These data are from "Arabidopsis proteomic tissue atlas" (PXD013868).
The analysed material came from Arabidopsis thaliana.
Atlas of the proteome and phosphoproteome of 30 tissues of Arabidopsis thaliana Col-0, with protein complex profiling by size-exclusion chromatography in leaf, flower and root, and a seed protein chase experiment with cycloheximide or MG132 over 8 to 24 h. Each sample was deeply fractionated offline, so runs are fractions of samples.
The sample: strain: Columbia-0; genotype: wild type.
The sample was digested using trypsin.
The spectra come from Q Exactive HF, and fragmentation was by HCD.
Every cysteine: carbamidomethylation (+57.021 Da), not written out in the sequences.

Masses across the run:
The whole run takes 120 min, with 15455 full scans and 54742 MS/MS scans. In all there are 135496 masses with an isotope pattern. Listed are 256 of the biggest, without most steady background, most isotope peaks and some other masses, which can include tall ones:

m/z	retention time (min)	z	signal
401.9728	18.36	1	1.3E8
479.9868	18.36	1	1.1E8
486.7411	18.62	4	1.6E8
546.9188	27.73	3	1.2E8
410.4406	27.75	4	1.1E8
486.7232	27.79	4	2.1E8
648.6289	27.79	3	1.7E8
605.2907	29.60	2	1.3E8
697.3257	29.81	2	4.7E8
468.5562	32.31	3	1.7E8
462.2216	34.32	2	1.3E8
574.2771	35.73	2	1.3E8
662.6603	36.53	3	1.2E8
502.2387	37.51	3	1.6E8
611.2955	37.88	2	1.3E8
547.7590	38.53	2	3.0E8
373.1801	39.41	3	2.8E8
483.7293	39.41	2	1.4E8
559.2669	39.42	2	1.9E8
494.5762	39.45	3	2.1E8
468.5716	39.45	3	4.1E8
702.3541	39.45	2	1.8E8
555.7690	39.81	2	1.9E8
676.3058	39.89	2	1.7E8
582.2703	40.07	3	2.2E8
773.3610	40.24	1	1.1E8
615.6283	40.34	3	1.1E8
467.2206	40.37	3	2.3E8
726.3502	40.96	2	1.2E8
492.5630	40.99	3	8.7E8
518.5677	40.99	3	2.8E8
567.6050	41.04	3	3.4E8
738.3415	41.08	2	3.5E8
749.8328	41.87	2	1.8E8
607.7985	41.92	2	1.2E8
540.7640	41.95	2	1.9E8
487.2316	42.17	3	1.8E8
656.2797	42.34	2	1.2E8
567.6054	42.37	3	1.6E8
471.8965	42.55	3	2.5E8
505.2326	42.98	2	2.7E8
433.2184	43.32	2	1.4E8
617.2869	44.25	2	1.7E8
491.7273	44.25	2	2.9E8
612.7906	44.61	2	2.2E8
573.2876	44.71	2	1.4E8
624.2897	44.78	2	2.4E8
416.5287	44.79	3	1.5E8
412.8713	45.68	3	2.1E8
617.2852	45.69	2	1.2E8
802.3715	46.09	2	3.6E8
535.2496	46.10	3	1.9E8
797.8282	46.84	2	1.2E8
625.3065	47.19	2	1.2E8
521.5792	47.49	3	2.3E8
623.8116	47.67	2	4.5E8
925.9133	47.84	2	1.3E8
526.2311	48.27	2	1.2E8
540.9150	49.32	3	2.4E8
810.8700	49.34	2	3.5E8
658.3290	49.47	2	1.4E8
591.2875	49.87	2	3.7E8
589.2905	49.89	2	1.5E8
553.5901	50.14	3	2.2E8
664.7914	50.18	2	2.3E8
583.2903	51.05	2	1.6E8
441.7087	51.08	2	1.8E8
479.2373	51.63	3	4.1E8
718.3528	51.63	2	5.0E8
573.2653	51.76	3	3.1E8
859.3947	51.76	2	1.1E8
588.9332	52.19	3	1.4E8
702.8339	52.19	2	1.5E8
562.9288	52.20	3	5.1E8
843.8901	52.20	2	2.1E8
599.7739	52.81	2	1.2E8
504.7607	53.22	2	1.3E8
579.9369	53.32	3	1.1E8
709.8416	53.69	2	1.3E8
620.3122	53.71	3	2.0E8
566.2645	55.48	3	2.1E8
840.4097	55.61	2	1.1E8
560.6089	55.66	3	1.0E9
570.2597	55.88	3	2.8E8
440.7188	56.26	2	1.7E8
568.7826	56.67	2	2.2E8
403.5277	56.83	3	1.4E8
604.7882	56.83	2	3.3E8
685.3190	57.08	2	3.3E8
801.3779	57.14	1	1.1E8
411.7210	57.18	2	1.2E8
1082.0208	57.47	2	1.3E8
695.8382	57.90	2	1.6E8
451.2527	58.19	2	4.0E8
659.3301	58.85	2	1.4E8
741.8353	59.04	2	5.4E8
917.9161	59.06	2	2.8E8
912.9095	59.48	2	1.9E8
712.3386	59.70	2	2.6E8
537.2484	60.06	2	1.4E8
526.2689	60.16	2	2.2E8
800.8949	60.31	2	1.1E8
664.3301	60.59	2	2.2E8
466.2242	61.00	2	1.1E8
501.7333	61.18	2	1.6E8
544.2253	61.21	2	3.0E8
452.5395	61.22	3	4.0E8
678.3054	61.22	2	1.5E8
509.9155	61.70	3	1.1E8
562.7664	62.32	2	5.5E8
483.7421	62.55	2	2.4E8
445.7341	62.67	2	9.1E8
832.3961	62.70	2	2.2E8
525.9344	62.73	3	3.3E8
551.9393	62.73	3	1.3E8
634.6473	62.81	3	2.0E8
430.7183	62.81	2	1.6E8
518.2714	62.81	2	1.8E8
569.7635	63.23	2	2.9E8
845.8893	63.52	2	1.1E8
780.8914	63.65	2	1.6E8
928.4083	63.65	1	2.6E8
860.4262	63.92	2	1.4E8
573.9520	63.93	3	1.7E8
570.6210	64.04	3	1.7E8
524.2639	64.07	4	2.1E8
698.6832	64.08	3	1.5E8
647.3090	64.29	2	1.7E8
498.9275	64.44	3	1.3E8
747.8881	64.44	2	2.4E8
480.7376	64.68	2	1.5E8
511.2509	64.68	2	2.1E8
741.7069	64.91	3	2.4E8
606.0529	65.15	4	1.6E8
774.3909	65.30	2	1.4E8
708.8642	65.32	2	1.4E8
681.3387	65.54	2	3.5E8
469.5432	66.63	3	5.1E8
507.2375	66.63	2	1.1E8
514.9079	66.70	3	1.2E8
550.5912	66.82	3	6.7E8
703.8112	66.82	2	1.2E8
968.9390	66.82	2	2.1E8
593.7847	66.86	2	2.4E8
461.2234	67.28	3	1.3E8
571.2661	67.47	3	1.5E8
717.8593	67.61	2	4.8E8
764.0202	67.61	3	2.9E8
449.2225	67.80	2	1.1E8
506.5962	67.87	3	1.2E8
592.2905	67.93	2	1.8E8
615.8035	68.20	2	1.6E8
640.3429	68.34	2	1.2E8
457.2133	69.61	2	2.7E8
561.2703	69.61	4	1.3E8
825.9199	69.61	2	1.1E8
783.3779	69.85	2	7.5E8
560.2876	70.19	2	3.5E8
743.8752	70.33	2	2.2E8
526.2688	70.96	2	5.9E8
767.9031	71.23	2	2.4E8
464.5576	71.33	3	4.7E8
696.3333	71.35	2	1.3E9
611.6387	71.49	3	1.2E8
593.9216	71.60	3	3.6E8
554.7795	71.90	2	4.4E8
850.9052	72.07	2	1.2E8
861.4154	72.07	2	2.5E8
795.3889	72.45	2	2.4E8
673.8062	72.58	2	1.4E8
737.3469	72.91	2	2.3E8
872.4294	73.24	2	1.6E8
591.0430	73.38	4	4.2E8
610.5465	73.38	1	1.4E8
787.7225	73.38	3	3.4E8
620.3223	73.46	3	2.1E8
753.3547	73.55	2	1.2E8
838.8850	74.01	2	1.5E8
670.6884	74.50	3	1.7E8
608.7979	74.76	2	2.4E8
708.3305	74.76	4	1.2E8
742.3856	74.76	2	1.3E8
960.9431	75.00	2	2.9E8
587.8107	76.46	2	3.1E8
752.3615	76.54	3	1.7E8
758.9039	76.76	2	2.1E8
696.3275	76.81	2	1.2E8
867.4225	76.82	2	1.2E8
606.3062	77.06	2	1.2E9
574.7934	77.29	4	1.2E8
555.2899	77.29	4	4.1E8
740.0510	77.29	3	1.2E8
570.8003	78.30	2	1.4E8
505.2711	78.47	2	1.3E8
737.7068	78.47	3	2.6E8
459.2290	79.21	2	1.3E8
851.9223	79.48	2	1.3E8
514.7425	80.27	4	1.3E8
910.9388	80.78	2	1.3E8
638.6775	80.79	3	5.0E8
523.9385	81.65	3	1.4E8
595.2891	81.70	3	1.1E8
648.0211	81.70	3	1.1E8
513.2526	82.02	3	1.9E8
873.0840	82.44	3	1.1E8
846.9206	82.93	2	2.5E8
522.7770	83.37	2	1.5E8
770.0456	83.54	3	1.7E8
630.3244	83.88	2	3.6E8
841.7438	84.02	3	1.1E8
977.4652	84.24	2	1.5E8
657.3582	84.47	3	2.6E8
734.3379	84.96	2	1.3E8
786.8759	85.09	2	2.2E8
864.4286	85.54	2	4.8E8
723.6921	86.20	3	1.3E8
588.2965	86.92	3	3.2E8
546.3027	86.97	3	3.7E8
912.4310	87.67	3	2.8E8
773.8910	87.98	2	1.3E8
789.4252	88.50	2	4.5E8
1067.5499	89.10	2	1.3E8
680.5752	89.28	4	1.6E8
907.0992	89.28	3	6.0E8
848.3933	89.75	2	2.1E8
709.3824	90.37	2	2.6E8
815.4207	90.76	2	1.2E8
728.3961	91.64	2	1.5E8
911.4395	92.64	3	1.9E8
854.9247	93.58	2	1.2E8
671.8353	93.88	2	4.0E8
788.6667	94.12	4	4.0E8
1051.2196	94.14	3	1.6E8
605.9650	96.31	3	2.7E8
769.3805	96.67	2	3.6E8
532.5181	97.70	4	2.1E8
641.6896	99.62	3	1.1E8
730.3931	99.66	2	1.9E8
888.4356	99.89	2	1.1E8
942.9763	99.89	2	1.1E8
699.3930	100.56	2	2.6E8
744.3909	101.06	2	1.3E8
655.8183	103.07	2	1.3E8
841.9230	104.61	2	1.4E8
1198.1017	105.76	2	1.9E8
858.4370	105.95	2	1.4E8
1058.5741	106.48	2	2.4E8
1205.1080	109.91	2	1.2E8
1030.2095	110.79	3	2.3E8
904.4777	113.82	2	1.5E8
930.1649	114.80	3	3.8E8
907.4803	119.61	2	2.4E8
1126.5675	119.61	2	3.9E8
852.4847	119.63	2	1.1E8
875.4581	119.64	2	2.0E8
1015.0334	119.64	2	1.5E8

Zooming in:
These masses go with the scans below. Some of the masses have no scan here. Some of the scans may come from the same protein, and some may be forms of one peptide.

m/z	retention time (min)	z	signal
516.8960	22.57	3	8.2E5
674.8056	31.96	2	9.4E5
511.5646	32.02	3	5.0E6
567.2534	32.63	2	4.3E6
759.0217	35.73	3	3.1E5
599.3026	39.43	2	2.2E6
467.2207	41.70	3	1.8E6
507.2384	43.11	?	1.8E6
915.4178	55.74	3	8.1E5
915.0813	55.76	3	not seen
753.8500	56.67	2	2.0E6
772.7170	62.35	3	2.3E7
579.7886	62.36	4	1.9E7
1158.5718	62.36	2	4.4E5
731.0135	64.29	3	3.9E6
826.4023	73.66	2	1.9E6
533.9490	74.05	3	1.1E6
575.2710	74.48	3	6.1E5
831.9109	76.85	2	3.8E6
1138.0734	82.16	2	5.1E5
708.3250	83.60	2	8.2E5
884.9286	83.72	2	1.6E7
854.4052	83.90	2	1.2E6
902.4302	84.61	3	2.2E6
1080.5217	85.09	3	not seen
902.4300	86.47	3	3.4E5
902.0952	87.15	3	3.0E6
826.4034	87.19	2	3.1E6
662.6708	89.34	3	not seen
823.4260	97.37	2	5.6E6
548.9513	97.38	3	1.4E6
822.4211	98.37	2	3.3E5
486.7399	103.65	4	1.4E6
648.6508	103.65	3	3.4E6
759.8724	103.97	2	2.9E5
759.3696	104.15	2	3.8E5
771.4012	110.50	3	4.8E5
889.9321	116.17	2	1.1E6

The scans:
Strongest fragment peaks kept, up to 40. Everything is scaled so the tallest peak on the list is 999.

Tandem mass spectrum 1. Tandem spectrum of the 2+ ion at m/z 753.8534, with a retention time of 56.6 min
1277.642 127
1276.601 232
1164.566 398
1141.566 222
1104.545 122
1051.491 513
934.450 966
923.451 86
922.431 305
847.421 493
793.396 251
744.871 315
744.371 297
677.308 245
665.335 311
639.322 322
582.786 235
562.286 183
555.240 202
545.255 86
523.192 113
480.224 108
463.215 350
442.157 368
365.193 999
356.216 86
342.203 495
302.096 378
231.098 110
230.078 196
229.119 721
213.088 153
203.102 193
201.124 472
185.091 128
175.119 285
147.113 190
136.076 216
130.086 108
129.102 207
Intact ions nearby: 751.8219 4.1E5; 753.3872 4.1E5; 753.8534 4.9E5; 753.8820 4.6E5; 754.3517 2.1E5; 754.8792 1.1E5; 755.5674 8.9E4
What each peak is:
147.113,y1
463.215,y4
562.286,y5
677.308,y6
847.421,y8
934.450,y9
1104.545,y11
1276.601,y13
231.098,b2
129.102,y1-H2O
130.086,y1-NH3
545.255,y5-NH3
213.088,b2-H2O
442.157,b5-H2O
555.240,b6-H2O
203.102,a2
230.078,int GDG
Leading candidate: ETGDGLSGLDVSNDK
Assignment confidence: probable, 90%
Alternative assignments: none in contention
Source protein: RING-type E3 ubiquitin transferase (AT9943_LOCUS9476, A0A7G2EGB7)

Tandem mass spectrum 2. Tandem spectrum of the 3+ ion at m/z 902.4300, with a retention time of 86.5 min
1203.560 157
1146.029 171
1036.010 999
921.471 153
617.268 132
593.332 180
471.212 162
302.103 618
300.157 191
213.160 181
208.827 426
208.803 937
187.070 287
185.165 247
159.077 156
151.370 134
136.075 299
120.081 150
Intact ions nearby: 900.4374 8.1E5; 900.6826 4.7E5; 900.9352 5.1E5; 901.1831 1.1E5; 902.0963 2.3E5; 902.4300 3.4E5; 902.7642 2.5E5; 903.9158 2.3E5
What each peak is:
593.332,y5
1036.010,y18²⁺
1146.029,y20²⁺
187.070,b2
300.157,b3
471.212,b5
617.268,b6-NH3
159.077,a2
120.081,imm F
136.075,imm Y
Leading candidate: DALNGYPFN[Deamidated]GRPCVVEYASPYSVK with an M+1 precursor
Assignment confidence: favoured, 80%
Alternative assignments: none in contention
Source protein: hypothetical protein (At5g55670, A0A654GBI9), if the peptide is right

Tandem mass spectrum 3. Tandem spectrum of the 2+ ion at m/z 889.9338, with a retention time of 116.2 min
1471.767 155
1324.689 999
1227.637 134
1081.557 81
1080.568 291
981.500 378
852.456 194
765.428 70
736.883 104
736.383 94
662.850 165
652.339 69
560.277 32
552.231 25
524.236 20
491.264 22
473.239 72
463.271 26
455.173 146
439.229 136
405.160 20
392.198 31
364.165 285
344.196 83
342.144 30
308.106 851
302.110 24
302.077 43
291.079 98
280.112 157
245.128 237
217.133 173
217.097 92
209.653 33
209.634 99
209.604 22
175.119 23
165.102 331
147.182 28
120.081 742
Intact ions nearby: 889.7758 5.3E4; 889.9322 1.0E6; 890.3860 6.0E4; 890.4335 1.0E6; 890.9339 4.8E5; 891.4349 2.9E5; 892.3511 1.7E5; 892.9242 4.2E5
What each peak is:
175.119,y1
439.229,y3
652.339,y5
765.428,y6
852.456,y7
981.500,y8
1080.568,y9
1227.637,y10
1324.689,y11
662.850,y11²⁺
1471.767,y12
736.383,y12²⁺
308.106,b2
455.173,b3
552.231,b4
280.112,a2
524.236,a4
217.133,int FP-CO
245.128,int FP
344.196,int PFV
392.198,int FPF
405.160,int CFP
473.239,int PFVE
491.264,int FPFV
120.081,imm F
736.883,y12²⁺ 13C
Leading candidate: FCFPFVESLNVYTR
Assignment confidence: secure, 99%
Alternative assignments: none in contention
Source protein: F-box protein MAX2 (MAX2, Q9SIM9)

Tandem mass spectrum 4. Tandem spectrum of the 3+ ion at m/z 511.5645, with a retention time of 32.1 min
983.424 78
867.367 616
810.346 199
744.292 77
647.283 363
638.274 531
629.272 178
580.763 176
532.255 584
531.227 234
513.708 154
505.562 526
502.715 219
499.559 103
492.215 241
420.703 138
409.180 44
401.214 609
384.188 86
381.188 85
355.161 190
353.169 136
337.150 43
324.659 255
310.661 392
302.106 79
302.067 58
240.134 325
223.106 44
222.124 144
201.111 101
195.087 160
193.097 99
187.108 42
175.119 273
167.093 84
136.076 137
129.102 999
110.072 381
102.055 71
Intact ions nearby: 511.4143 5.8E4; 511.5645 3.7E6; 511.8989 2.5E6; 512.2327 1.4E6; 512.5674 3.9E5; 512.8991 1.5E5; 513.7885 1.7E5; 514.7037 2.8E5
What each peak is:
175.119,y1
401.214,y3
201.111,y3²⁺
532.255,y4
647.283,y5
810.346,y6
867.367,y7
502.715,y8²⁺
531.227,y9²⁺
580.763,y10²⁺
638.274,y11²⁺
384.188,y3-NH3
629.272,y5-H2O
240.134,b2-H2O
355.161,b3-H2O
324.659,b6-H2O²⁺
353.169,b7-H2O²⁺
983.424,b9-H2O
492.215,b9-H2O²⁺
102.055,a1
505.562,p-H2O³⁺
167.093,int GH-CO
195.087,int GH
409.180,int DVGH
110.072,imm H
136.076,imm Y
Leading candidate: EKDVGHGYDMPER
Assignment confidence: secure, 99%
Alternative assignments: none in contention
Source protein: hypothetical protein (At5g55670, A0A654GBI9)

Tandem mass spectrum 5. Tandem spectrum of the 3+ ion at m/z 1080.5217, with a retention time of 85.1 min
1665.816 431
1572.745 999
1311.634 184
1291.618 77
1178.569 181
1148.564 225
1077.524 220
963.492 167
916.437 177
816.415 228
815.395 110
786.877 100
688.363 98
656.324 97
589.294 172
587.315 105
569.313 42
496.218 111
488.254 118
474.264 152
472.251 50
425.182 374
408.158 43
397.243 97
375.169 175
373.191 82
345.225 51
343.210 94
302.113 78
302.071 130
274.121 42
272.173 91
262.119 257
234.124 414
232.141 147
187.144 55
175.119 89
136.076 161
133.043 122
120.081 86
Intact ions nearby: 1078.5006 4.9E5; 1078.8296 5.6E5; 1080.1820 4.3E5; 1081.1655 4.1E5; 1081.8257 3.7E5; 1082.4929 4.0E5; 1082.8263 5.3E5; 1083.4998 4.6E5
What each peak is:
175.119,y1
232.141,y2
345.225,y3
474.264,y4
1665.816,y15
1572.745,b13
786.877,b13²⁺
120.081,imm F
136.076,imm Y
Leading candidate: NYHNLEIYLHGM[Oxidation]AGMQDTDGVFKLEIGR with an M+2 precursor
Assignment confidence: outside chance, 35%
Alternative assignments: CLVKEDDRDAPSFLFESVEPGSQSSNIGR [outside chance, 10%]; NYHNLEIYLHGMAGM[Oxidation]QDTDGVFKLEIGR with an M+2 precursor [outside chance, 5%]
Source protein: Phospholipase A1-IIalpha (At1g06250, Q9LNC2), if the peptide is right

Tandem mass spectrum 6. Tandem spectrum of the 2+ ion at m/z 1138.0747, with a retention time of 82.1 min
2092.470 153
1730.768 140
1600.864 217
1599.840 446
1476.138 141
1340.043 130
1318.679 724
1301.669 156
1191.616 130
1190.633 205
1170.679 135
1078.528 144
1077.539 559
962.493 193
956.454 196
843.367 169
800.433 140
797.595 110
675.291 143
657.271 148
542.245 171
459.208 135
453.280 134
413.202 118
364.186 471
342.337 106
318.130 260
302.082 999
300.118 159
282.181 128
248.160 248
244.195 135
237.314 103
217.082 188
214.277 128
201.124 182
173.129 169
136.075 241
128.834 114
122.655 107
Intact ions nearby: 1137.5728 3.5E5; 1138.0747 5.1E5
What each peak is:
248.160,y2
1077.539,y11
1190.633,y12
1318.679,y13
1599.840,y16
800.433,y16²⁺
217.082,b2
318.130,b3
675.291,b6
843.367,b8
956.454,b9
1301.669,y13-NH3
300.118,b3-H2O
413.202,b4-H2O
542.245,b5-H2O
657.271,b6-H2O
173.129,int TV-CO
201.124,int TV
282.181,int PAI
459.208,int TLED
Leading candidate: SETLEDPAIQIDGGTVTEAVTK with an M+1 precursor
Assignment confidence: probable, 90%
Alternative assignments: none in contention
Source protein: Probable inactive ATP-dependent zinc metalloprotease FTSHI 3, chloroplastic (FTSHI3, Q9M895)

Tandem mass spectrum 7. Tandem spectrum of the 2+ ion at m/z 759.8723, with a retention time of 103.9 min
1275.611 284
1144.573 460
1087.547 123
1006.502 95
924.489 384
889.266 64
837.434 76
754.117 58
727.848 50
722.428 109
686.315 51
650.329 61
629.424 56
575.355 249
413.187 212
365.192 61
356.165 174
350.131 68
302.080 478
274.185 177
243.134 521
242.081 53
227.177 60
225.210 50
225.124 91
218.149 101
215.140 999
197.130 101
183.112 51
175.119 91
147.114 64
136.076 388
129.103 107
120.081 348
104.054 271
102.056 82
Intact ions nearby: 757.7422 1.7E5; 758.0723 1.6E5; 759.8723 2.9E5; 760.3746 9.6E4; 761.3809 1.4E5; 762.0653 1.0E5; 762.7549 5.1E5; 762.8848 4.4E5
What each peak is:
147.114,y1
218.149,y2
575.355,y5
722.428,y6
924.489,y8
1087.547,y9
1144.573,y10
1275.611,y11
243.134,b2
129.103,y1-H2O
225.124,b2-H2O
356.165,b3-H2O
413.187,b4-H2O
102.056,a1
215.140,a2
104.054,imm M
120.081,imm F
136.076,imm Y
Leading candidate: EIMGYSDFPFLAK with an M+1 precursor
Assignment confidence: secure, 99%
Alternative assignments: none in contention
Source protein: Flavin-containing monooxygenase FMO GS-OX-like 9 (At5g07800, Q9FF12)

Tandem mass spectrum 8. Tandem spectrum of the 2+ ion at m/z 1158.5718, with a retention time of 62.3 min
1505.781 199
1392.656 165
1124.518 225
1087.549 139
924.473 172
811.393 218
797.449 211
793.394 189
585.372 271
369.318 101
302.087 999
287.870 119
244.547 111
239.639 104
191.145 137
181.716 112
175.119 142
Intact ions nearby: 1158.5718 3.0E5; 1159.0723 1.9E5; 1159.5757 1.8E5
What each peak is:
175.119,y1
585.372,y5
797.449,y7
1392.656,y12
811.393,b7
924.473,b8
1087.549,b9
Leading candidate: DKEHSTIIYESSEPDTPLVR
Assignment confidence: probable, 90%
Alternative assignments: none in contention
Source protein: WD repeat-containing protein LWD1 (LWD1, Q9LPV9)

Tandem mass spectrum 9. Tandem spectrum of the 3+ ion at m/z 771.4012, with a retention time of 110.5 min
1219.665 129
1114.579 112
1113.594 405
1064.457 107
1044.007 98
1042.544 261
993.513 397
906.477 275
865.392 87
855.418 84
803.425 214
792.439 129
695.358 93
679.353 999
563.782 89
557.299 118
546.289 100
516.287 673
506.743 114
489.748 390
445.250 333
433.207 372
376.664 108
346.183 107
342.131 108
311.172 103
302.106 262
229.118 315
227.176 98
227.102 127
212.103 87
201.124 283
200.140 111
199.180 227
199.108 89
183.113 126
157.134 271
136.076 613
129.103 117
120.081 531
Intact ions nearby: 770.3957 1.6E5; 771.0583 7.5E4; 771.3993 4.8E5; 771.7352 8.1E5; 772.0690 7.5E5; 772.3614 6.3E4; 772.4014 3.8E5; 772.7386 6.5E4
What each peak is:
346.183,y3
445.250,y4
516.287,y5
679.353,y6
792.439,y7
906.477,y8
993.513,y9
1219.665,y11
1042.544,y19²⁺
695.358,y19³⁺
229.118,b2
201.124,a2
199.108,int PE-CO
199.180,int IL-CO
227.102,int PE
227.176,int IL
342.131,int DPE
136.076,imm Y
Leading candidate: LDPEDTATHILLSNLYAVNGR
Assignment confidence: probable, 90%
Alternative assignments: none in contention
Source protein: Pentatricopeptide repeat-containing protein At3g50420 (PCMP-E85, Q9SCT2)

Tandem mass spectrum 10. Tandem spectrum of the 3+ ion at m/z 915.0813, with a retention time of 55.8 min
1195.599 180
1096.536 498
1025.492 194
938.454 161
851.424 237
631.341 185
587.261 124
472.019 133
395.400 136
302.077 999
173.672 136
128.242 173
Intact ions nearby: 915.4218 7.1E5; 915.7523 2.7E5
What each peak is:
631.341,y6
851.424,y8
938.454,y9
1025.492,y10
1096.536,y11
1195.599,y12
Leading candidate: EAEAESGGGGSGSGTDVVVASSGYGAQEVK with an M+1 precursor
Assignment confidence: uncertain, 60%
Alternative assignments: none in contention
Source protein: hypothetical protein (At5g55670, A0A654GBI9), if the peptide is right

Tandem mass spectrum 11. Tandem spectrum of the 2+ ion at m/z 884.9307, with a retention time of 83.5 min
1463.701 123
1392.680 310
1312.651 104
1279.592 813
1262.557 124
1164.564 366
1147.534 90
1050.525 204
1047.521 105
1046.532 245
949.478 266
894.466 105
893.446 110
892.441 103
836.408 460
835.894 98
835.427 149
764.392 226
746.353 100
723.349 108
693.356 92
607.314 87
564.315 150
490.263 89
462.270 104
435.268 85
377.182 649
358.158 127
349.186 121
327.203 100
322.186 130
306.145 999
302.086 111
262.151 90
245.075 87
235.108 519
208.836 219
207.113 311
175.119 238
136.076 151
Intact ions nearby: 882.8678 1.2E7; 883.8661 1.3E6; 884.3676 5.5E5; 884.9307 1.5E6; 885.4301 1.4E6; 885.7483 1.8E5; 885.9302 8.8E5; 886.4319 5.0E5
What each peak is:
175.119,y1
322.186,y2
435.268,y3
564.315,y4
693.356,y5
764.392,y6
835.427,y7
949.478,y8
1050.525,y9
1164.564,y10
1279.592,y11
1392.680,y12
1463.701,y13
235.108,b2
306.145,b3
377.182,b4
490.263,b5
1147.534,y10-NH3
1262.557,y11-NH3
723.349,y13-H2O²⁺
207.113,a2
349.186,a4
462.270,a5
136.076,imm Y
Leading candidate: AYAAIDNTNAAEEIFR
Assignment confidence: secure, 99%
Alternative assignments: none in contention
Source protein: Conserved oligomeric Golgi complex subunit 2 (AT9943_LOCUS16582, A0A7G2F0N3)

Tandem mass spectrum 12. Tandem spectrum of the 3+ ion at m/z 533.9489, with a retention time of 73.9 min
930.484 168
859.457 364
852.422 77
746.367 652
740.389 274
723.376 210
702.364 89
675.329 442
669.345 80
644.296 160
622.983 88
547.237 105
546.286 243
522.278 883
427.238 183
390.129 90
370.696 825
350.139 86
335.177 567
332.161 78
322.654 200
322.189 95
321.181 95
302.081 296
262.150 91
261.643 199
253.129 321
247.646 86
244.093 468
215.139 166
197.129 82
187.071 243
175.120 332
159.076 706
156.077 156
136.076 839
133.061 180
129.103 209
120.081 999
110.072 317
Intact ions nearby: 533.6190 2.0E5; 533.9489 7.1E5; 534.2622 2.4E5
What each peak is:
175.120,y1
546.286,y4
675.329,y5
746.367,y6
859.457,y7
930.484,y8
522.278,b4
261.643,b4²⁺
669.345,b5
335.177,b5²⁺
740.389,b6
370.696,b6²⁺
427.238,b7²⁺
253.129,b4-NH3²⁺
110.072,imm H
120.081,imm F
Leading candidate: DRLHFALAEEIER with an M+1 precursor
Assignment confidence: secure, 99%
Alternative assignments: none in contention
Source protein: Protein phosphatase 2C 16 (HAB1, Q9CAJ0)

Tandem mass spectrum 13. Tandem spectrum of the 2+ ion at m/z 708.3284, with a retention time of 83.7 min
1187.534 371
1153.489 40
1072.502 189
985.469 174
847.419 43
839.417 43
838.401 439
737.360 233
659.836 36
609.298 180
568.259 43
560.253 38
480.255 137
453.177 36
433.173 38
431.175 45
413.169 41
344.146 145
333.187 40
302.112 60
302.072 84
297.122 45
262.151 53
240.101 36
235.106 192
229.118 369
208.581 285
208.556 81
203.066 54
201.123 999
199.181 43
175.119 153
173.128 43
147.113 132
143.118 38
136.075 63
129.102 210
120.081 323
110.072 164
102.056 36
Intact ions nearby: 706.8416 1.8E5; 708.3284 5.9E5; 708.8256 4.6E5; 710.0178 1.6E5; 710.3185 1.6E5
What each peak is:
175.119,y1
262.151,y2
333.187,y3
480.255,y4
609.298,y5
737.360,y6
838.401,y7
985.469,y8
1072.502,y9
1187.534,y10
229.118,b2
344.146,b3
431.175,b4
413.169,b4-H2O
201.123,a2
203.066,int DS
235.106,int SF
120.081,imm F
Leading candidate: DIDSFTQQ[Deamidated]FASR
Assignment confidence: secure, 98%
Alternative assignments: none in contention
Source protein: NADH dehydrogenase [ubiquinone] iron-sulfur protein 2 (NAD7, P93306)

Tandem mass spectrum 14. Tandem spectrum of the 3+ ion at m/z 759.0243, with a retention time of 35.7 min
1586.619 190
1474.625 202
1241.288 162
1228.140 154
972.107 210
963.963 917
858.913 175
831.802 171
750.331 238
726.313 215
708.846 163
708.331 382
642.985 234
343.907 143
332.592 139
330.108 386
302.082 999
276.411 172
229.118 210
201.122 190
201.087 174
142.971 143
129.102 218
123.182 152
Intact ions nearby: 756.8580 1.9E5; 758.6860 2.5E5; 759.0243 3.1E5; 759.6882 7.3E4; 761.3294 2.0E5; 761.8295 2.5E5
What each peak is:
708.331,y11²⁺
858.913,y14²⁺
963.963,y16²⁺
642.985,y16³⁺
201.087,b2
330.108,b3-H2O
Leading candidate: EAM[Oxidation]PLSVDHKPDREDEYAR with an M+1 precursor
Assignment confidence: uncertain, 60%
Alternative assignments: none in contention
Source protein: Protein phosphatase 2C 16 (HAB1, Q9CAJ0), if the peptide is right

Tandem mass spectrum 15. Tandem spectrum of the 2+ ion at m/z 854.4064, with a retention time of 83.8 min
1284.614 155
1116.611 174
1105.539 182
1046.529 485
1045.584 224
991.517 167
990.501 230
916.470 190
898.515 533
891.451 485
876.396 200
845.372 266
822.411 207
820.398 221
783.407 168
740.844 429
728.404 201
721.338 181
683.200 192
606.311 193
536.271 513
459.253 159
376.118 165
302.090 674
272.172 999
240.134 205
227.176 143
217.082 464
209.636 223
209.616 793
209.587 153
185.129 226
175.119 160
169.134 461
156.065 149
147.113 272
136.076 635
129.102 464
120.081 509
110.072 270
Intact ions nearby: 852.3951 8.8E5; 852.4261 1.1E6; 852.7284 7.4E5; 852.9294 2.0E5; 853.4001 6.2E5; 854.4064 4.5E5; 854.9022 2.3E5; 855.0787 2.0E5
What each peak is:
147.113,y1
728.404,y6
898.515,y8
1045.584,y9
1116.611,y10
217.082,b2
129.102,y1-H2O
376.118,int MED
110.072,imm H
120.081,imm F
Leading candidate: SEMEDAFAVSPHFLK
Assignment confidence: probable, 90%
Alternative assignments: none in contention
Source protein: Protein phosphatase 2C 16 (HAB1, Q9CAJ0)

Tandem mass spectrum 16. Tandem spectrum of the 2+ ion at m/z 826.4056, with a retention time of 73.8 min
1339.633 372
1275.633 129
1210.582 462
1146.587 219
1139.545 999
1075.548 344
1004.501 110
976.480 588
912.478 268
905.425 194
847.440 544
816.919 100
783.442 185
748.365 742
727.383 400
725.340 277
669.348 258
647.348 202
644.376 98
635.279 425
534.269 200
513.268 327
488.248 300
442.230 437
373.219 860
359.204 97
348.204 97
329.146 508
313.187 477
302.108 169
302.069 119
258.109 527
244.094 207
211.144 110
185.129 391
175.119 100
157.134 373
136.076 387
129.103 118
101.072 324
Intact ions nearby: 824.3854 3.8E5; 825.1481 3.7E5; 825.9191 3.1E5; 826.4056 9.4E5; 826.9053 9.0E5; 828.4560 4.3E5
What each peak is:
175.119,y1
373.219,y3
488.248,y4
635.279,y5
748.365,y6
847.440,y7
976.480,y8
1139.545,y9
1210.582,y10
1339.633,y11
185.129,b2
313.187,b3
442.230,b4
513.268,b5
783.442,y7-CH4SO
912.478,y8-CH4SO
1075.548,y9-CH4SO
1146.587,y10-CH4SO
725.340,y12-H2O²⁺
157.134,a2
258.109,int QE
329.146,int QEA
101.072,imm Q
136.076,imm Y
Leading candidate: AIQEAYEVLM[Oxidation]DPTR
Assignment confidence: secure, 99%
Alternative assignments: none in contention
Source protein: Putative cell division related protein; 50012-47994 (F24K9.12, Q9CAY2)

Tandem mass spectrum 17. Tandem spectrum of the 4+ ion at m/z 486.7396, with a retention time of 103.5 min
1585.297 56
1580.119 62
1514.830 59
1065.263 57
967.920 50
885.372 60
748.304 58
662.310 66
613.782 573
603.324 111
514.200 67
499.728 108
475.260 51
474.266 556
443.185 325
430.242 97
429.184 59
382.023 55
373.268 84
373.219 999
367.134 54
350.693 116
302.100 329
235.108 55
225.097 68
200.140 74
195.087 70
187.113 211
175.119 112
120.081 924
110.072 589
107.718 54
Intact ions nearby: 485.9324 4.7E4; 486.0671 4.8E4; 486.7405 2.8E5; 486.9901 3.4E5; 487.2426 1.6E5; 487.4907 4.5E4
What each peak is:
175.119,y1
373.219,y3
187.113,y3²⁺
474.266,y4
195.087,b2
367.134,b4
514.200,b5
748.304,b7
443.185,b8²⁺
499.728,b9²⁺
613.782,b11²⁺
662.310,b12²⁺
603.324,y5-H2O
350.693,y6-H2O²⁺
225.097,int SH
235.108,int FS
110.072,imm H
120.081,imm F
Leading candidate: HGGDFFSHILDPFTPTR
Assignment confidence: secure, 99%
Alternative assignments: none in contention
Source protein: 23.5 kDa heat shock protein, mitochondrial (HSP23.5, Q9FGM9)

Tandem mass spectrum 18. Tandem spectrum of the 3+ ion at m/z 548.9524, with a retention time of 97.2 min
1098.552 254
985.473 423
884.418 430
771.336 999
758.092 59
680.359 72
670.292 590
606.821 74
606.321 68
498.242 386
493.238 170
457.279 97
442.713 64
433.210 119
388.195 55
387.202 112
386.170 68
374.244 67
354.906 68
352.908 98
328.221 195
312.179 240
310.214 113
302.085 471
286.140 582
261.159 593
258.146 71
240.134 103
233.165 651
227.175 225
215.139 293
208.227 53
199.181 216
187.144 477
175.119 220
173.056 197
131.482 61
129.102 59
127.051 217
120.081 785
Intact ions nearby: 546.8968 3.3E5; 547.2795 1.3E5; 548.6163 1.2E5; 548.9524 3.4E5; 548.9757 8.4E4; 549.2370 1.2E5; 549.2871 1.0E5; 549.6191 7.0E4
What each peak is:
175.119,y1
312.179,y2
498.242,y4
670.292,y6
771.336,y7
386.170,y7²⁺
884.418,y8
442.713,y8²⁺
985.473,y9
493.238,y9²⁺
1098.552,y10
606.321,y11²⁺
173.056,b2
286.140,b3
433.210,b4
258.146,a3
187.144,int LT-CO
199.181,int LL-CO
215.139,int LT
227.175,int LL
233.165,int LF-CO
261.159,int LF
310.214,int LLT-H2O
328.221,int LLT
374.244,int LFL
120.081,imm F
606.821,y11²⁺ 13C
Leading candidate: GDLFLLTLTGDGEHR with an M+1 precursor
Assignment confidence: secure, 99%
Alternative assignments: none in contention
Source protein: Enoyl-CoA delta isomerase 2, peroxisomal (ECI2, O23299)

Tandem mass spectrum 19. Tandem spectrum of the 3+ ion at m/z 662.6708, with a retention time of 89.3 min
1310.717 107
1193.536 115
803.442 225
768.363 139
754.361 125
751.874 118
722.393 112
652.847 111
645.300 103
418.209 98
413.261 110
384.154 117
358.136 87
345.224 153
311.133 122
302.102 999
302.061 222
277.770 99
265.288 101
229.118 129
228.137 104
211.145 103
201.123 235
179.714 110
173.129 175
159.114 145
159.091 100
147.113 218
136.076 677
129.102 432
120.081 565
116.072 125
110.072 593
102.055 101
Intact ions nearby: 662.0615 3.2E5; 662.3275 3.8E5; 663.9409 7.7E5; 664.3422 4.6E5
What each peak is: no ion series assigned
Leading candidate: not identified

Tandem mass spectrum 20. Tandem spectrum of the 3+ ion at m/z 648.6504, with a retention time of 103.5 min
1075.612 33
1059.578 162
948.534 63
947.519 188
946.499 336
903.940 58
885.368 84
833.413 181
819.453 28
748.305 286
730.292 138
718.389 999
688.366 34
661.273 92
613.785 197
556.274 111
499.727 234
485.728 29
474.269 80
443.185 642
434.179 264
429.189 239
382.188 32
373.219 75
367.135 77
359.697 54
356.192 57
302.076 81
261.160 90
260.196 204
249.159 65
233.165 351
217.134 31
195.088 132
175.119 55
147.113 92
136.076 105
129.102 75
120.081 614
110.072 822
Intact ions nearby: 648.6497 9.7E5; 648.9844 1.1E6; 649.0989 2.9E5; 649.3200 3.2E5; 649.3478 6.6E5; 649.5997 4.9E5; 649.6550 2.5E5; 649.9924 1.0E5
Same neutral mass as scan 17, at another charge and at about the same time. Recurring here: that scan's b4, b7, b8²⁺, b9²⁺, b11²⁺, y1, y3 and y4.
What each peak is:
175.119,y1
373.219,y3
474.269,y4
718.389,y6
359.697,y6²⁺
833.413,y7
946.499,y8
1059.578,y9
903.940,y16²⁺
195.088,b2
367.135,b4
661.273,b6
748.305,b7
885.368,b8
443.185,b8²⁺
499.727,b9²⁺
556.274,b10²⁺
613.785,b11²⁺
356.192,y3-NH3
730.292,b7-H2O
434.179,b8-H2O²⁺
110.072,imm H
120.081,imm F
Leading candidate: HGGDFFSHILDPFTPTR
Assignment confidence: secure, 99%
Alternative assignments: none in contention
Source protein: 23.5 kDa heat shock protein, mitochondrial (HSP23.5, Q9FGM9)

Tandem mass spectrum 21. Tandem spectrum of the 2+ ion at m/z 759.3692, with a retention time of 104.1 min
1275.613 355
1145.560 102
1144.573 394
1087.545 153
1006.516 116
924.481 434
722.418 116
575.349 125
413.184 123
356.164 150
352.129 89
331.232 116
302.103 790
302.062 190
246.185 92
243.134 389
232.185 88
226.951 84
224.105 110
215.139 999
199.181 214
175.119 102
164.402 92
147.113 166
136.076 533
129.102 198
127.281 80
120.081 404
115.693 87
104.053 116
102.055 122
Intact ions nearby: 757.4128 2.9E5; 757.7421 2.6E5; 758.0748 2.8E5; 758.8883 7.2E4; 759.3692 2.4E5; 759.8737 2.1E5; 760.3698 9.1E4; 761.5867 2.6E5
What each peak is:
147.113,y1
331.232,y3
575.349,y5
722.418,y6
924.481,y8
1087.545,y9
1144.573,y10
1275.613,y11
243.134,b2
129.102,y1-H2O
356.164,b3-H2O
413.184,b4-H2O
102.055,a1
215.139,a2
352.129,int MGY
104.053,imm M
120.081,imm F
136.076,imm Y
Leading candidate: EIMGYSDFPFLAK
Assignment confidence: secure, 99%
Alternative assignments: none in contention
Source protein: Flavin-containing monooxygenase FMO GS-OX-like 9 (At5g07800, Q9FF12)

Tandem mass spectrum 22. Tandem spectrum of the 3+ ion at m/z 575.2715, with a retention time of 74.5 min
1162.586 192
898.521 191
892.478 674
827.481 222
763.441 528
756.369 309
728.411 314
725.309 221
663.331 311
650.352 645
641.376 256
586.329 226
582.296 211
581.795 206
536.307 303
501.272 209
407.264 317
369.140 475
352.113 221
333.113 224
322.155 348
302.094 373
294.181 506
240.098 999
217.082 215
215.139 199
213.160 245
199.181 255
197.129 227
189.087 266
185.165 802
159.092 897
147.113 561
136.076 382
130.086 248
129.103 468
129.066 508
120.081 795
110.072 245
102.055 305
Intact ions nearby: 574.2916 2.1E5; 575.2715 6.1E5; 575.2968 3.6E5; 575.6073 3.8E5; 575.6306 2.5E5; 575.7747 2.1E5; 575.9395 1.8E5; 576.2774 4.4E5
Compared with scan 15, the neutral mass is about 15.99 Da heavier. The peaks in common include that scan's b2, y1, y6 and y8.
What each peak is:
147.113,y1
407.264,y3
641.376,y5
728.411,y6
827.481,y7
898.521,y8
217.082,b2
129.103,y1-H2O
130.086,y1-NH3
189.087,a2
102.055,imm E
110.072,imm H
120.081,imm F
Leading candidate: SEM[Oxidation]EDAFAVSPHFLK
Assignment confidence: secure, 99%
Alternative assignments: none in contention
Source protein: Protein phosphatase 2C 16 (HAB1, Q9CAJ0)
Likely interfering peptide: EQELNELFK (2+, m/z 575.29): y2 294.181, y4 536.307, y5 650.352, y6 763.441, y7 892.478

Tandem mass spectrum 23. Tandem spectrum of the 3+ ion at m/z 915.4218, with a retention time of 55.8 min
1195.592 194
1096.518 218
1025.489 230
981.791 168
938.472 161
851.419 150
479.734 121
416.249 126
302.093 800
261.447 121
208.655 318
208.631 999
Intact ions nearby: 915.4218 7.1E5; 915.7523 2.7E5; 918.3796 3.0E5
What each peak is:
851.419,y8
938.472,y9
1025.489,y10
1096.518,y11
1195.592,y12
Leading candidate: EAEAESGGGGSGSGTDVVVASSGYGAQEVK with an M+2 precursor
Assignment confidence: uncertain, 60%
Alternative assignments: none in contention
Source protein: hypothetical protein (At5g55670, A0A654GBI9), if the peptide is right

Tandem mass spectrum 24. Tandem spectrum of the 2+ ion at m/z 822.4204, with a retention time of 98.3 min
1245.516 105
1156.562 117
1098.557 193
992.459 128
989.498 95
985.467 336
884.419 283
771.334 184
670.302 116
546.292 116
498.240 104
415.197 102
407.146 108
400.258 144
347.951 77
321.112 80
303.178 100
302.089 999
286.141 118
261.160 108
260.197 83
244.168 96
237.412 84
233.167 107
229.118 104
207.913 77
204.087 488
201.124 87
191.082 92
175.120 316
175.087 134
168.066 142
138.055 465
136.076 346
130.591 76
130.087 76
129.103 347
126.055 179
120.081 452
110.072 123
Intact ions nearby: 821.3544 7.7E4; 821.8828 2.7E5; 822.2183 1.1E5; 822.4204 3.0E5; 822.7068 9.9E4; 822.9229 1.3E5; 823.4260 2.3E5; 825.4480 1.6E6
What each peak is:
175.120,y1
498.240,y4
670.302,y6
771.334,y7
884.419,y8
985.467,y9
1098.557,y10
286.141,b3
546.292,b5
415.197,b4-H2O
110.072,imm H
120.081,imm F
Leading candidate: GDLFLLTLTGDGEHR
Assignment confidence: secure, 99%
Alternative assignments: none in contention
Source protein: Enoyl-CoA delta isomerase 2, peroxisomal (ECI2, O23299)

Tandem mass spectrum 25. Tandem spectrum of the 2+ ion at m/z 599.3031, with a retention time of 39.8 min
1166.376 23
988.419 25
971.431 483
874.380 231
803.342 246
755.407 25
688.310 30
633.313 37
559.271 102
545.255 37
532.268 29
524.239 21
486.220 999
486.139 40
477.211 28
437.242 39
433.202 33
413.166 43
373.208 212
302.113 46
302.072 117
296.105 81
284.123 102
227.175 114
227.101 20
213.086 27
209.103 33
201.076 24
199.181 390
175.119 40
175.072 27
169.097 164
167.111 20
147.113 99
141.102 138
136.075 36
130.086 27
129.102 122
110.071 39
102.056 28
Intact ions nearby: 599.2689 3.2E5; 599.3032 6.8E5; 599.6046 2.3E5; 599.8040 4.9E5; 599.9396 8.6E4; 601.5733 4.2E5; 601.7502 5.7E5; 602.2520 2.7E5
What each peak is:
147.113,y1
373.208,y3
559.271,y5
688.310,y6
803.342,y7
874.380,y8
971.431,y9
486.220,y9²⁺
227.175,b2
129.102,y1-H2O
130.086,y1-NH3
477.211,y9-H2O²⁺
199.181,a2
141.102,int PA-CO
169.097,int PA
227.101,int EP
284.123,int PAD
413.166,int PADE
102.056,imm E
Leading candidate: LLPADEGEPEK
Assignment confidence: secure, 99%
Alternative assignments: none in contention
Source protein: Lung seven transmembrane receptor family protein (At1g72480, Q9C9E6)

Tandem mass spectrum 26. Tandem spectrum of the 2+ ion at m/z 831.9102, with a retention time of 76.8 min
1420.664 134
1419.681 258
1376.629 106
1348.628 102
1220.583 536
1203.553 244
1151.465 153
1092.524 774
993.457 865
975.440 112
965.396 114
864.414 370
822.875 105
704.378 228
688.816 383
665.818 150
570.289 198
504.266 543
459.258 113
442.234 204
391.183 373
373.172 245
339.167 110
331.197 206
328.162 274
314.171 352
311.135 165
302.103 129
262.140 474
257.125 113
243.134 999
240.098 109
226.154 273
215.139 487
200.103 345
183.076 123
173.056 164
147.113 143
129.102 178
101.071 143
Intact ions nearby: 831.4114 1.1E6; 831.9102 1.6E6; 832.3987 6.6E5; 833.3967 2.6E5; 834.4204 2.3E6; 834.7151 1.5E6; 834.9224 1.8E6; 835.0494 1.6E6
What each peak is:
147.113,y1
262.140,y2
391.183,y3
504.266,y4
704.378,y6
864.414,y7
993.457,y8
1092.524,y9
1220.583,y10
1419.681,y12
243.134,b2
314.171,b3
442.234,b4
570.289,b5
129.102,y1-H2O
373.172,y3-H2O
975.440,y8-H2O
1203.553,y10-NH3
665.818,y11-H2O²⁺
215.139,a2
200.103,int AQ
257.125,int QQ
328.162,int AQQ
101.071,imm Q
Leading candidate: LEAQQVECSILEDK with an M+1 precursor
Assignment confidence: secure, 99%
Alternative assignments: none in contention
Source protein: RING-type E3 ubiquitin transferase (AT9943_LOCUS9476, A0A7G2EGB7)

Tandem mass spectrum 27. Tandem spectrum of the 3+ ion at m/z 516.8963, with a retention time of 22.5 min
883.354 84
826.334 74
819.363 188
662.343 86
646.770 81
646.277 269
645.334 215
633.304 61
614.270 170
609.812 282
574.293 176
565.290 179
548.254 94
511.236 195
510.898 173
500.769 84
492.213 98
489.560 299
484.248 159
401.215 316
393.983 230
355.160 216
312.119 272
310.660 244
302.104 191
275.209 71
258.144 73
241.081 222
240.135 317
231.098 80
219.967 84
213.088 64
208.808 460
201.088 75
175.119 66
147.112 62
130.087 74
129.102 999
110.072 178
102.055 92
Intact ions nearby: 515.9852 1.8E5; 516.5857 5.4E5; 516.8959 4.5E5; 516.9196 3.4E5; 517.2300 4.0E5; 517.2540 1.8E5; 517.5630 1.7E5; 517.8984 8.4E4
Compared with scan 4, the neutral mass is about 16.00 Da heavier. Recurring here: scan 4's y1 and y3. Shifted by that mass, divided by the ion's charge: scan 4's y4 to 548.254, y6 to 826.334, y7 to 883.354, y11²⁺ to 646.277.
What each peak is:
175.119,y1
401.215,y3
548.254,y4
826.334,y6
883.354,y7
646.277,y11²⁺
258.144,b2
484.248,y4-CH4SO
819.363,y7-CH4SO
240.135,b2-H2O
355.160,b3-H2O
492.213,b9-H2O²⁺
614.270,b11-H2O²⁺
102.055,a1
510.898,p-H2O³⁺
110.072,imm H
511.236,p-H2O³⁺ 13C
Leading candidate: EKDVGHGYDM[Oxidation]PER
Assignment confidence: secure, 99%
Alternative assignments: none in contention
Source protein: hypothetical protein (At5g55670, A0A654GBI9)

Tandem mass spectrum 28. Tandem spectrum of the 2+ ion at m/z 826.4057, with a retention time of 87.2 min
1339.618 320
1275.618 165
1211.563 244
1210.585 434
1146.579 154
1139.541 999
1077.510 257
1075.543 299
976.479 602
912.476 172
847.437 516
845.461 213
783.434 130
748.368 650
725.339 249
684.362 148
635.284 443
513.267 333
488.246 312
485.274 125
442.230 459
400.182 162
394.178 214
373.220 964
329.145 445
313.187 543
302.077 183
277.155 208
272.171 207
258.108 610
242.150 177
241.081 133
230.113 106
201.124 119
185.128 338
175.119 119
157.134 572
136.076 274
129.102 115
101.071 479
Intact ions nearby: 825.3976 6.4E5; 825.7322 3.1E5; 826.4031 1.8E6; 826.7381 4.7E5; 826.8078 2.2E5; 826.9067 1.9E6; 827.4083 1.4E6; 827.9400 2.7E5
The same precursor as scan 16, but 13 min later. The peaks in common include scan 16's y4, y5, y6, y7, y8, y9, y10 and y11.
What each peak is:
175.119,y1
373.220,y3
488.246,y4
635.284,y5
748.368,y6
847.437,y7
976.479,y8
1139.541,y9
1210.585,y10
1339.618,y11
185.128,b2
313.187,b3
442.230,b4
513.267,b5
783.434,y7-CH4SO
912.476,y8-CH4SO
1075.543,y9-CH4SO
1146.579,y10-CH4SO
1275.618,y11-CH4SO
725.339,y12-H2O²⁺
157.134,a2
485.274,a5
230.113,int QE-CO
242.150,int IQ
258.108,int QE
329.145,int QEA
101.071,imm Q
136.076,imm Y
Leading candidate: AIQEAYEVLM[Oxidation]DPTR
Assignment confidence: secure, 99%
Alternative assignments: none in contention
Source protein: Putative cell division related protein; 50012-47994 (F24K9.12, Q9CAY2)

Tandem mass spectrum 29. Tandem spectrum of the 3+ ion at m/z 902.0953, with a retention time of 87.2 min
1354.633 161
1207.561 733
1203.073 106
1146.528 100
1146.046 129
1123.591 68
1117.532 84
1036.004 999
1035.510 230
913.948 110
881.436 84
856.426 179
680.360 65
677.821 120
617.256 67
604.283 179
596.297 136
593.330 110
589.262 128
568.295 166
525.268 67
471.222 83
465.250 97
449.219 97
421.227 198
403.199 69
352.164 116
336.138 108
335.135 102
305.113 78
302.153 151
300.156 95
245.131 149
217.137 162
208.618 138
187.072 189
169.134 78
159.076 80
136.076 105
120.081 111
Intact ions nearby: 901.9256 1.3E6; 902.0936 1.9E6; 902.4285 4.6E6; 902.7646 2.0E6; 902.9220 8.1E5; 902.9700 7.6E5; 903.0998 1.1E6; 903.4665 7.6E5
What each peak is:
593.330,y5
680.360,y6
856.426,y15²⁺
913.948,y16²⁺
1036.004,y18²⁺
1117.532,y19²⁺
1146.046,y20²⁺
1203.073,y21²⁺
187.072,b2
300.156,b3
471.222,b5
449.219,y8-NH3²⁺
617.256,b6-NH3
159.076,a2
245.131,int PF
335.135,int NGY
120.081,imm F
136.076,imm Y
Leading candidate: DALNGYPFN[Deamidated]GRPCVVEYASPYSVK
Assignment confidence: probable, 90%
Alternative assignments: none in contention
Source protein: hypothetical protein (At5g55670, A0A654GBI9)

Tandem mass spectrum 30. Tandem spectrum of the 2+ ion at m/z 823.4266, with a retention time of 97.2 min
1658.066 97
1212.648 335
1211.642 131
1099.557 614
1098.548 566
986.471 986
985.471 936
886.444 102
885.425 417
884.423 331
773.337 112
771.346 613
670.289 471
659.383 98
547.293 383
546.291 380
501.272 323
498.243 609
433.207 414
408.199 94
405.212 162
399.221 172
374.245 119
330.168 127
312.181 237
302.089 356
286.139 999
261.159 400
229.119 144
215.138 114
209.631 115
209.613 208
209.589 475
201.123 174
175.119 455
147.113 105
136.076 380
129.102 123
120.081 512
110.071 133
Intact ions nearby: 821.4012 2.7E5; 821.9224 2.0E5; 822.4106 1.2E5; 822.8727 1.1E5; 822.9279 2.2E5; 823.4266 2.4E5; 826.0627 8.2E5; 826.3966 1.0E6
What each peak is:
175.119,y1
312.181,y2
498.243,y4
670.289,y6
771.346,y7
884.423,y8
985.471,y9
1098.548,y10
1211.642,y11
286.139,b3
433.207,b4
546.291,b5
659.383,b6
405.212,a4
201.123,int DL-CO
215.138,int LT
229.119,int DL
261.159,int LF
374.245,int LFL
110.071,imm H
120.081,imm F
547.293,b5 13C
885.425,y8 13C
986.471,y9 13C
1099.557,y10 13C
1212.648,y11 13C
Leading candidate: GDLFLLTLTGDGEHR with an M+2 precursor
Assignment confidence: secure, 99%
Alternative assignments: none in contention
Source protein: Enoyl-CoA delta isomerase 2, peroxisomal (ECI2, O23299)

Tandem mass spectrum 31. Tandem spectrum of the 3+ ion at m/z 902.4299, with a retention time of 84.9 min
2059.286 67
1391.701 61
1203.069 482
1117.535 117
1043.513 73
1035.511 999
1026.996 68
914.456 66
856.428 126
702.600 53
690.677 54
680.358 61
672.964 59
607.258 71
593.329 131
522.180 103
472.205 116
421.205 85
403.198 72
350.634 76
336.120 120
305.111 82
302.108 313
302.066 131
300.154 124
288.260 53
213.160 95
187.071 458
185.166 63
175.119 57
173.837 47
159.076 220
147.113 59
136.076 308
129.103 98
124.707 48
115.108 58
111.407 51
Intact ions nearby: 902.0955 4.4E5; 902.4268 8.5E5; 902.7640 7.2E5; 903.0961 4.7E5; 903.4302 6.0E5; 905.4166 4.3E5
What each peak is:
147.113,y1
593.329,y5
680.358,y6
914.456,y8
1043.513,y9
856.428,y15²⁺
1035.511,y18²⁺
1203.069,y21²⁺
187.071,b2
300.154,b3
472.205,b5
129.103,y1-H2O
1026.996,y18-NH3²⁺
159.076,a2
336.120,int N[Deamidated]GY
136.076,imm Y
Leading candidate: DALN[Deamidated]GYPFNGRPCVVEYASPYSVK with an M+1 precursor
Assignment confidence: probable, 90%
Alternative assignments: none in contention
Source protein: hypothetical protein (At5g55670, A0A654GBI9)

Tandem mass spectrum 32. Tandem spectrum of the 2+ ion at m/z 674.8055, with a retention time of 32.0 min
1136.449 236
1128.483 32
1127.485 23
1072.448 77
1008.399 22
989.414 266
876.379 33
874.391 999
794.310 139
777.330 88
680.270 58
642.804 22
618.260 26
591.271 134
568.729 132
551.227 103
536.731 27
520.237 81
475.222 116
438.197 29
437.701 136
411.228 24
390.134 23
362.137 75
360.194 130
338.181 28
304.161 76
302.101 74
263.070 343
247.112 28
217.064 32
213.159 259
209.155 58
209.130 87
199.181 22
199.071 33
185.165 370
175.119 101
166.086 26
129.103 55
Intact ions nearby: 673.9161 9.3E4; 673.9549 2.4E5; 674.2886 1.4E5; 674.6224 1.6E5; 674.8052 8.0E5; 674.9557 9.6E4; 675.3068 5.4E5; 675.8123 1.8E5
What each peak is:
175.119,y1
304.161,y2
520.237,y4
591.271,y5
777.330,y7
874.391,y8
437.701,y8²⁺
989.414,y9
1136.449,y10
568.729,y10²⁺
618.260,y11²⁺
213.159,b2
360.194,b3
475.222,b4
1072.448,y10-CH4SO
536.731,y10-CH4SO²⁺
185.165,a2
642.804,p-CH4SO²⁺
247.112,int VM[Oxidation]
263.070,int M[Oxidation]D
362.137,int VM[Oxidation]D
Leading candidate: LVM[Oxidation]DPGEASEER
Assignment confidence: secure, 99%
Alternative assignments: none in contention
Source protein: Autophagy-related protein 101 (ATG101, F4K265)
Likely interfering peptide: ILTHDGNCTDVNESCER (3+, m/z 673.96): y4 551.227, y5 680.270, y6 794.310, y8 1008.399

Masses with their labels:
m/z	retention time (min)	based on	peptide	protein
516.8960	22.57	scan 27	EKDVGHGYDM[Oxidation]PER	hypothetical protein (A0A654GBI9)
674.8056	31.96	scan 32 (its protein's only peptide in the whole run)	LVM[Oxidation]DPGEASEER	ATG101 (rests on one peptide)
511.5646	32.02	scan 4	EKDVGHGYDMPER	hypothetical protein (A0A654GBI9)
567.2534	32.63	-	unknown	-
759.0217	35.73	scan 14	EAM[Oxidation]PLSVDHKPDREDEYAR with an M+1 precursor (uncertain)	HAB1, if the peptide is right
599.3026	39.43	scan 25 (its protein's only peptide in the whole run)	LLPADEGEPEK	Lung seven transmembrane receptor family protein (Q9C9E6) (rests on one peptide)
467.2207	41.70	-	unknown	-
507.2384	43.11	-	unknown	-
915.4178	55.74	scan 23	EAEAESGGGGSGSGTDVVVASSGYGAQEVK with an M+2 precursor (uncertain)	hypothetical protein (A0A654GBI9), if the peptide is right
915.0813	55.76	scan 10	EAEAESGGGGSGSGTDVVVASSGYGAQEVK with an M+1 precursor (uncertain)	hypothetical protein (A0A654GBI9), if the peptide is right
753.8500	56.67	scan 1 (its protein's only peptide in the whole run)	ETGDGLSGLDVSNDK	RING-type E3 ubiquitin transferase (A0A7G2EGB7) (rests on one peptide)
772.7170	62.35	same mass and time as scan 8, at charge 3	DKEHSTIIYESSEPDTPLVR	LWD1
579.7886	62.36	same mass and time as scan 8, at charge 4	DKEHSTIIYESSEPDTPLVR	LWD1
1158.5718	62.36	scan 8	DKEHSTIIYESSEPDTPLVR	LWD1
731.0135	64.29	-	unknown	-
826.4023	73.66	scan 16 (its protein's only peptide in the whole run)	AIQEAYEVLM[Oxidation]DPTR	F24K9.12 (rests on one peptide)
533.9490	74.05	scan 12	DRLHFALAEEIER with an M+1 precursor	HAB1
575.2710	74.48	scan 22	SEM[Oxidation]EDAFAVSPHFLK	HAB1
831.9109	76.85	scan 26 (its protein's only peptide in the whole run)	LEAQQVECSILEDK with an M+1 precursor	RING-type E3 ubiquitin transferase (A0A7G2EGB7) (rests on one peptide)
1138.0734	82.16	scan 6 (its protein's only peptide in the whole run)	SETLEDPAIQIDGGTVTEAVTK with an M+1 precursor	FTSHI3 (rests on one peptide)
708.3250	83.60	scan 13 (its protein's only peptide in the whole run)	DIDSFTQQ[Deamidated]FASR	NAD7 (rests on one peptide)
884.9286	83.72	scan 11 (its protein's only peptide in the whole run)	AYAAIDNTNAAEEIFR	Conserved oligomeric Golgi complex subunit 2 (A0A7G2F0N3) (rests on one peptide)
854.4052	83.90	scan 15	SEMEDAFAVSPHFLK	HAB1
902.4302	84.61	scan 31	DALN[Deamidated]GYPFNGRPCVVEYASPYSVK with an M+1 precursor	hypothetical protein (A0A654GBI9)
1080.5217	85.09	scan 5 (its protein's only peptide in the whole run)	NYHNLEIYLHGM[Oxidation]AGMQDTDGVFKLEIGR with an M+2 precursor (only a guess)	At1g06250, if the peptide is right (rests on one peptide)
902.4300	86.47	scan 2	DALNGYPFN[Deamidated]GRPCVVEYASPYSVK with an M+1 precursor (uncertain)	hypothetical protein (A0A654GBI9), if the peptide is right
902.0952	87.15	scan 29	DALNGYPFN[Deamidated]GRPCVVEYASPYSVK	hypothetical protein (A0A654GBI9)
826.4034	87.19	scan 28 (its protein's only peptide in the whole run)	AIQEAYEVLM[Oxidation]DPTR	F24K9.12 (rests on one peptide)
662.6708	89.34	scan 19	unknown	-
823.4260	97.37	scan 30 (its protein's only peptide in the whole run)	GDLFLLTLTGDGEHR with an M+2 precursor	ECI2 (rests on one peptide)
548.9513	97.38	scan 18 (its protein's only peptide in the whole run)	GDLFLLTLTGDGEHR with an M+1 precursor	ECI2 (rests on one peptide)
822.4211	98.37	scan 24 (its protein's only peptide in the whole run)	GDLFLLTLTGDGEHR	ECI2 (rests on one peptide)
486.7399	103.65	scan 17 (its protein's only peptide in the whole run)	HGGDFFSHILDPFTPTR	HSP23.5 (rests on one peptide)
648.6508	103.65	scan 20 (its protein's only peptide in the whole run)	HGGDFFSHILDPFTPTR	HSP23.5 (rests on one peptide)
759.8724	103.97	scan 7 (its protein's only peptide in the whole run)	EIMGYSDFPFLAK with an M+1 precursor	At5g07800 (rests on one peptide)
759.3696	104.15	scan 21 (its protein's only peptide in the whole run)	EIMGYSDFPFLAK	At5g07800 (rests on one peptide)
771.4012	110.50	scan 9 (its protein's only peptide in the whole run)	LDPEDTATHILLSNLYAVNGR	PCMP-E85 (rests on one peptide)
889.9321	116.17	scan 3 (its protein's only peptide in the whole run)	FCFPFVESLNVYTR	MAX2 (rests on one peptide)

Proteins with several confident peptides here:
- Scans 1 and 26: 2 peptides of RING-type E3 ubiquitin transferase (AT9943_LOCUS9476, A0A7G2EGB7). These scans cover residues 252-266 and 1436-1449 of its 2238 residues.
- Scans 4, 27, 29 and 31: 2 peptides of hypothetical protein (At5g55670, A0A654GBI9). These scans cover residues 293-316 and 595-607 of its 710 residues. Scans 2, 10 and 23 may belong here too.
- Scans 12, 15 and 22: 2 peptides of Protein phosphatase 2C 16 (HAB1, Q9CAJ0). These scans cover residues 200-214 and 256-268 of its 511 residues. Scan 14 may belong here too.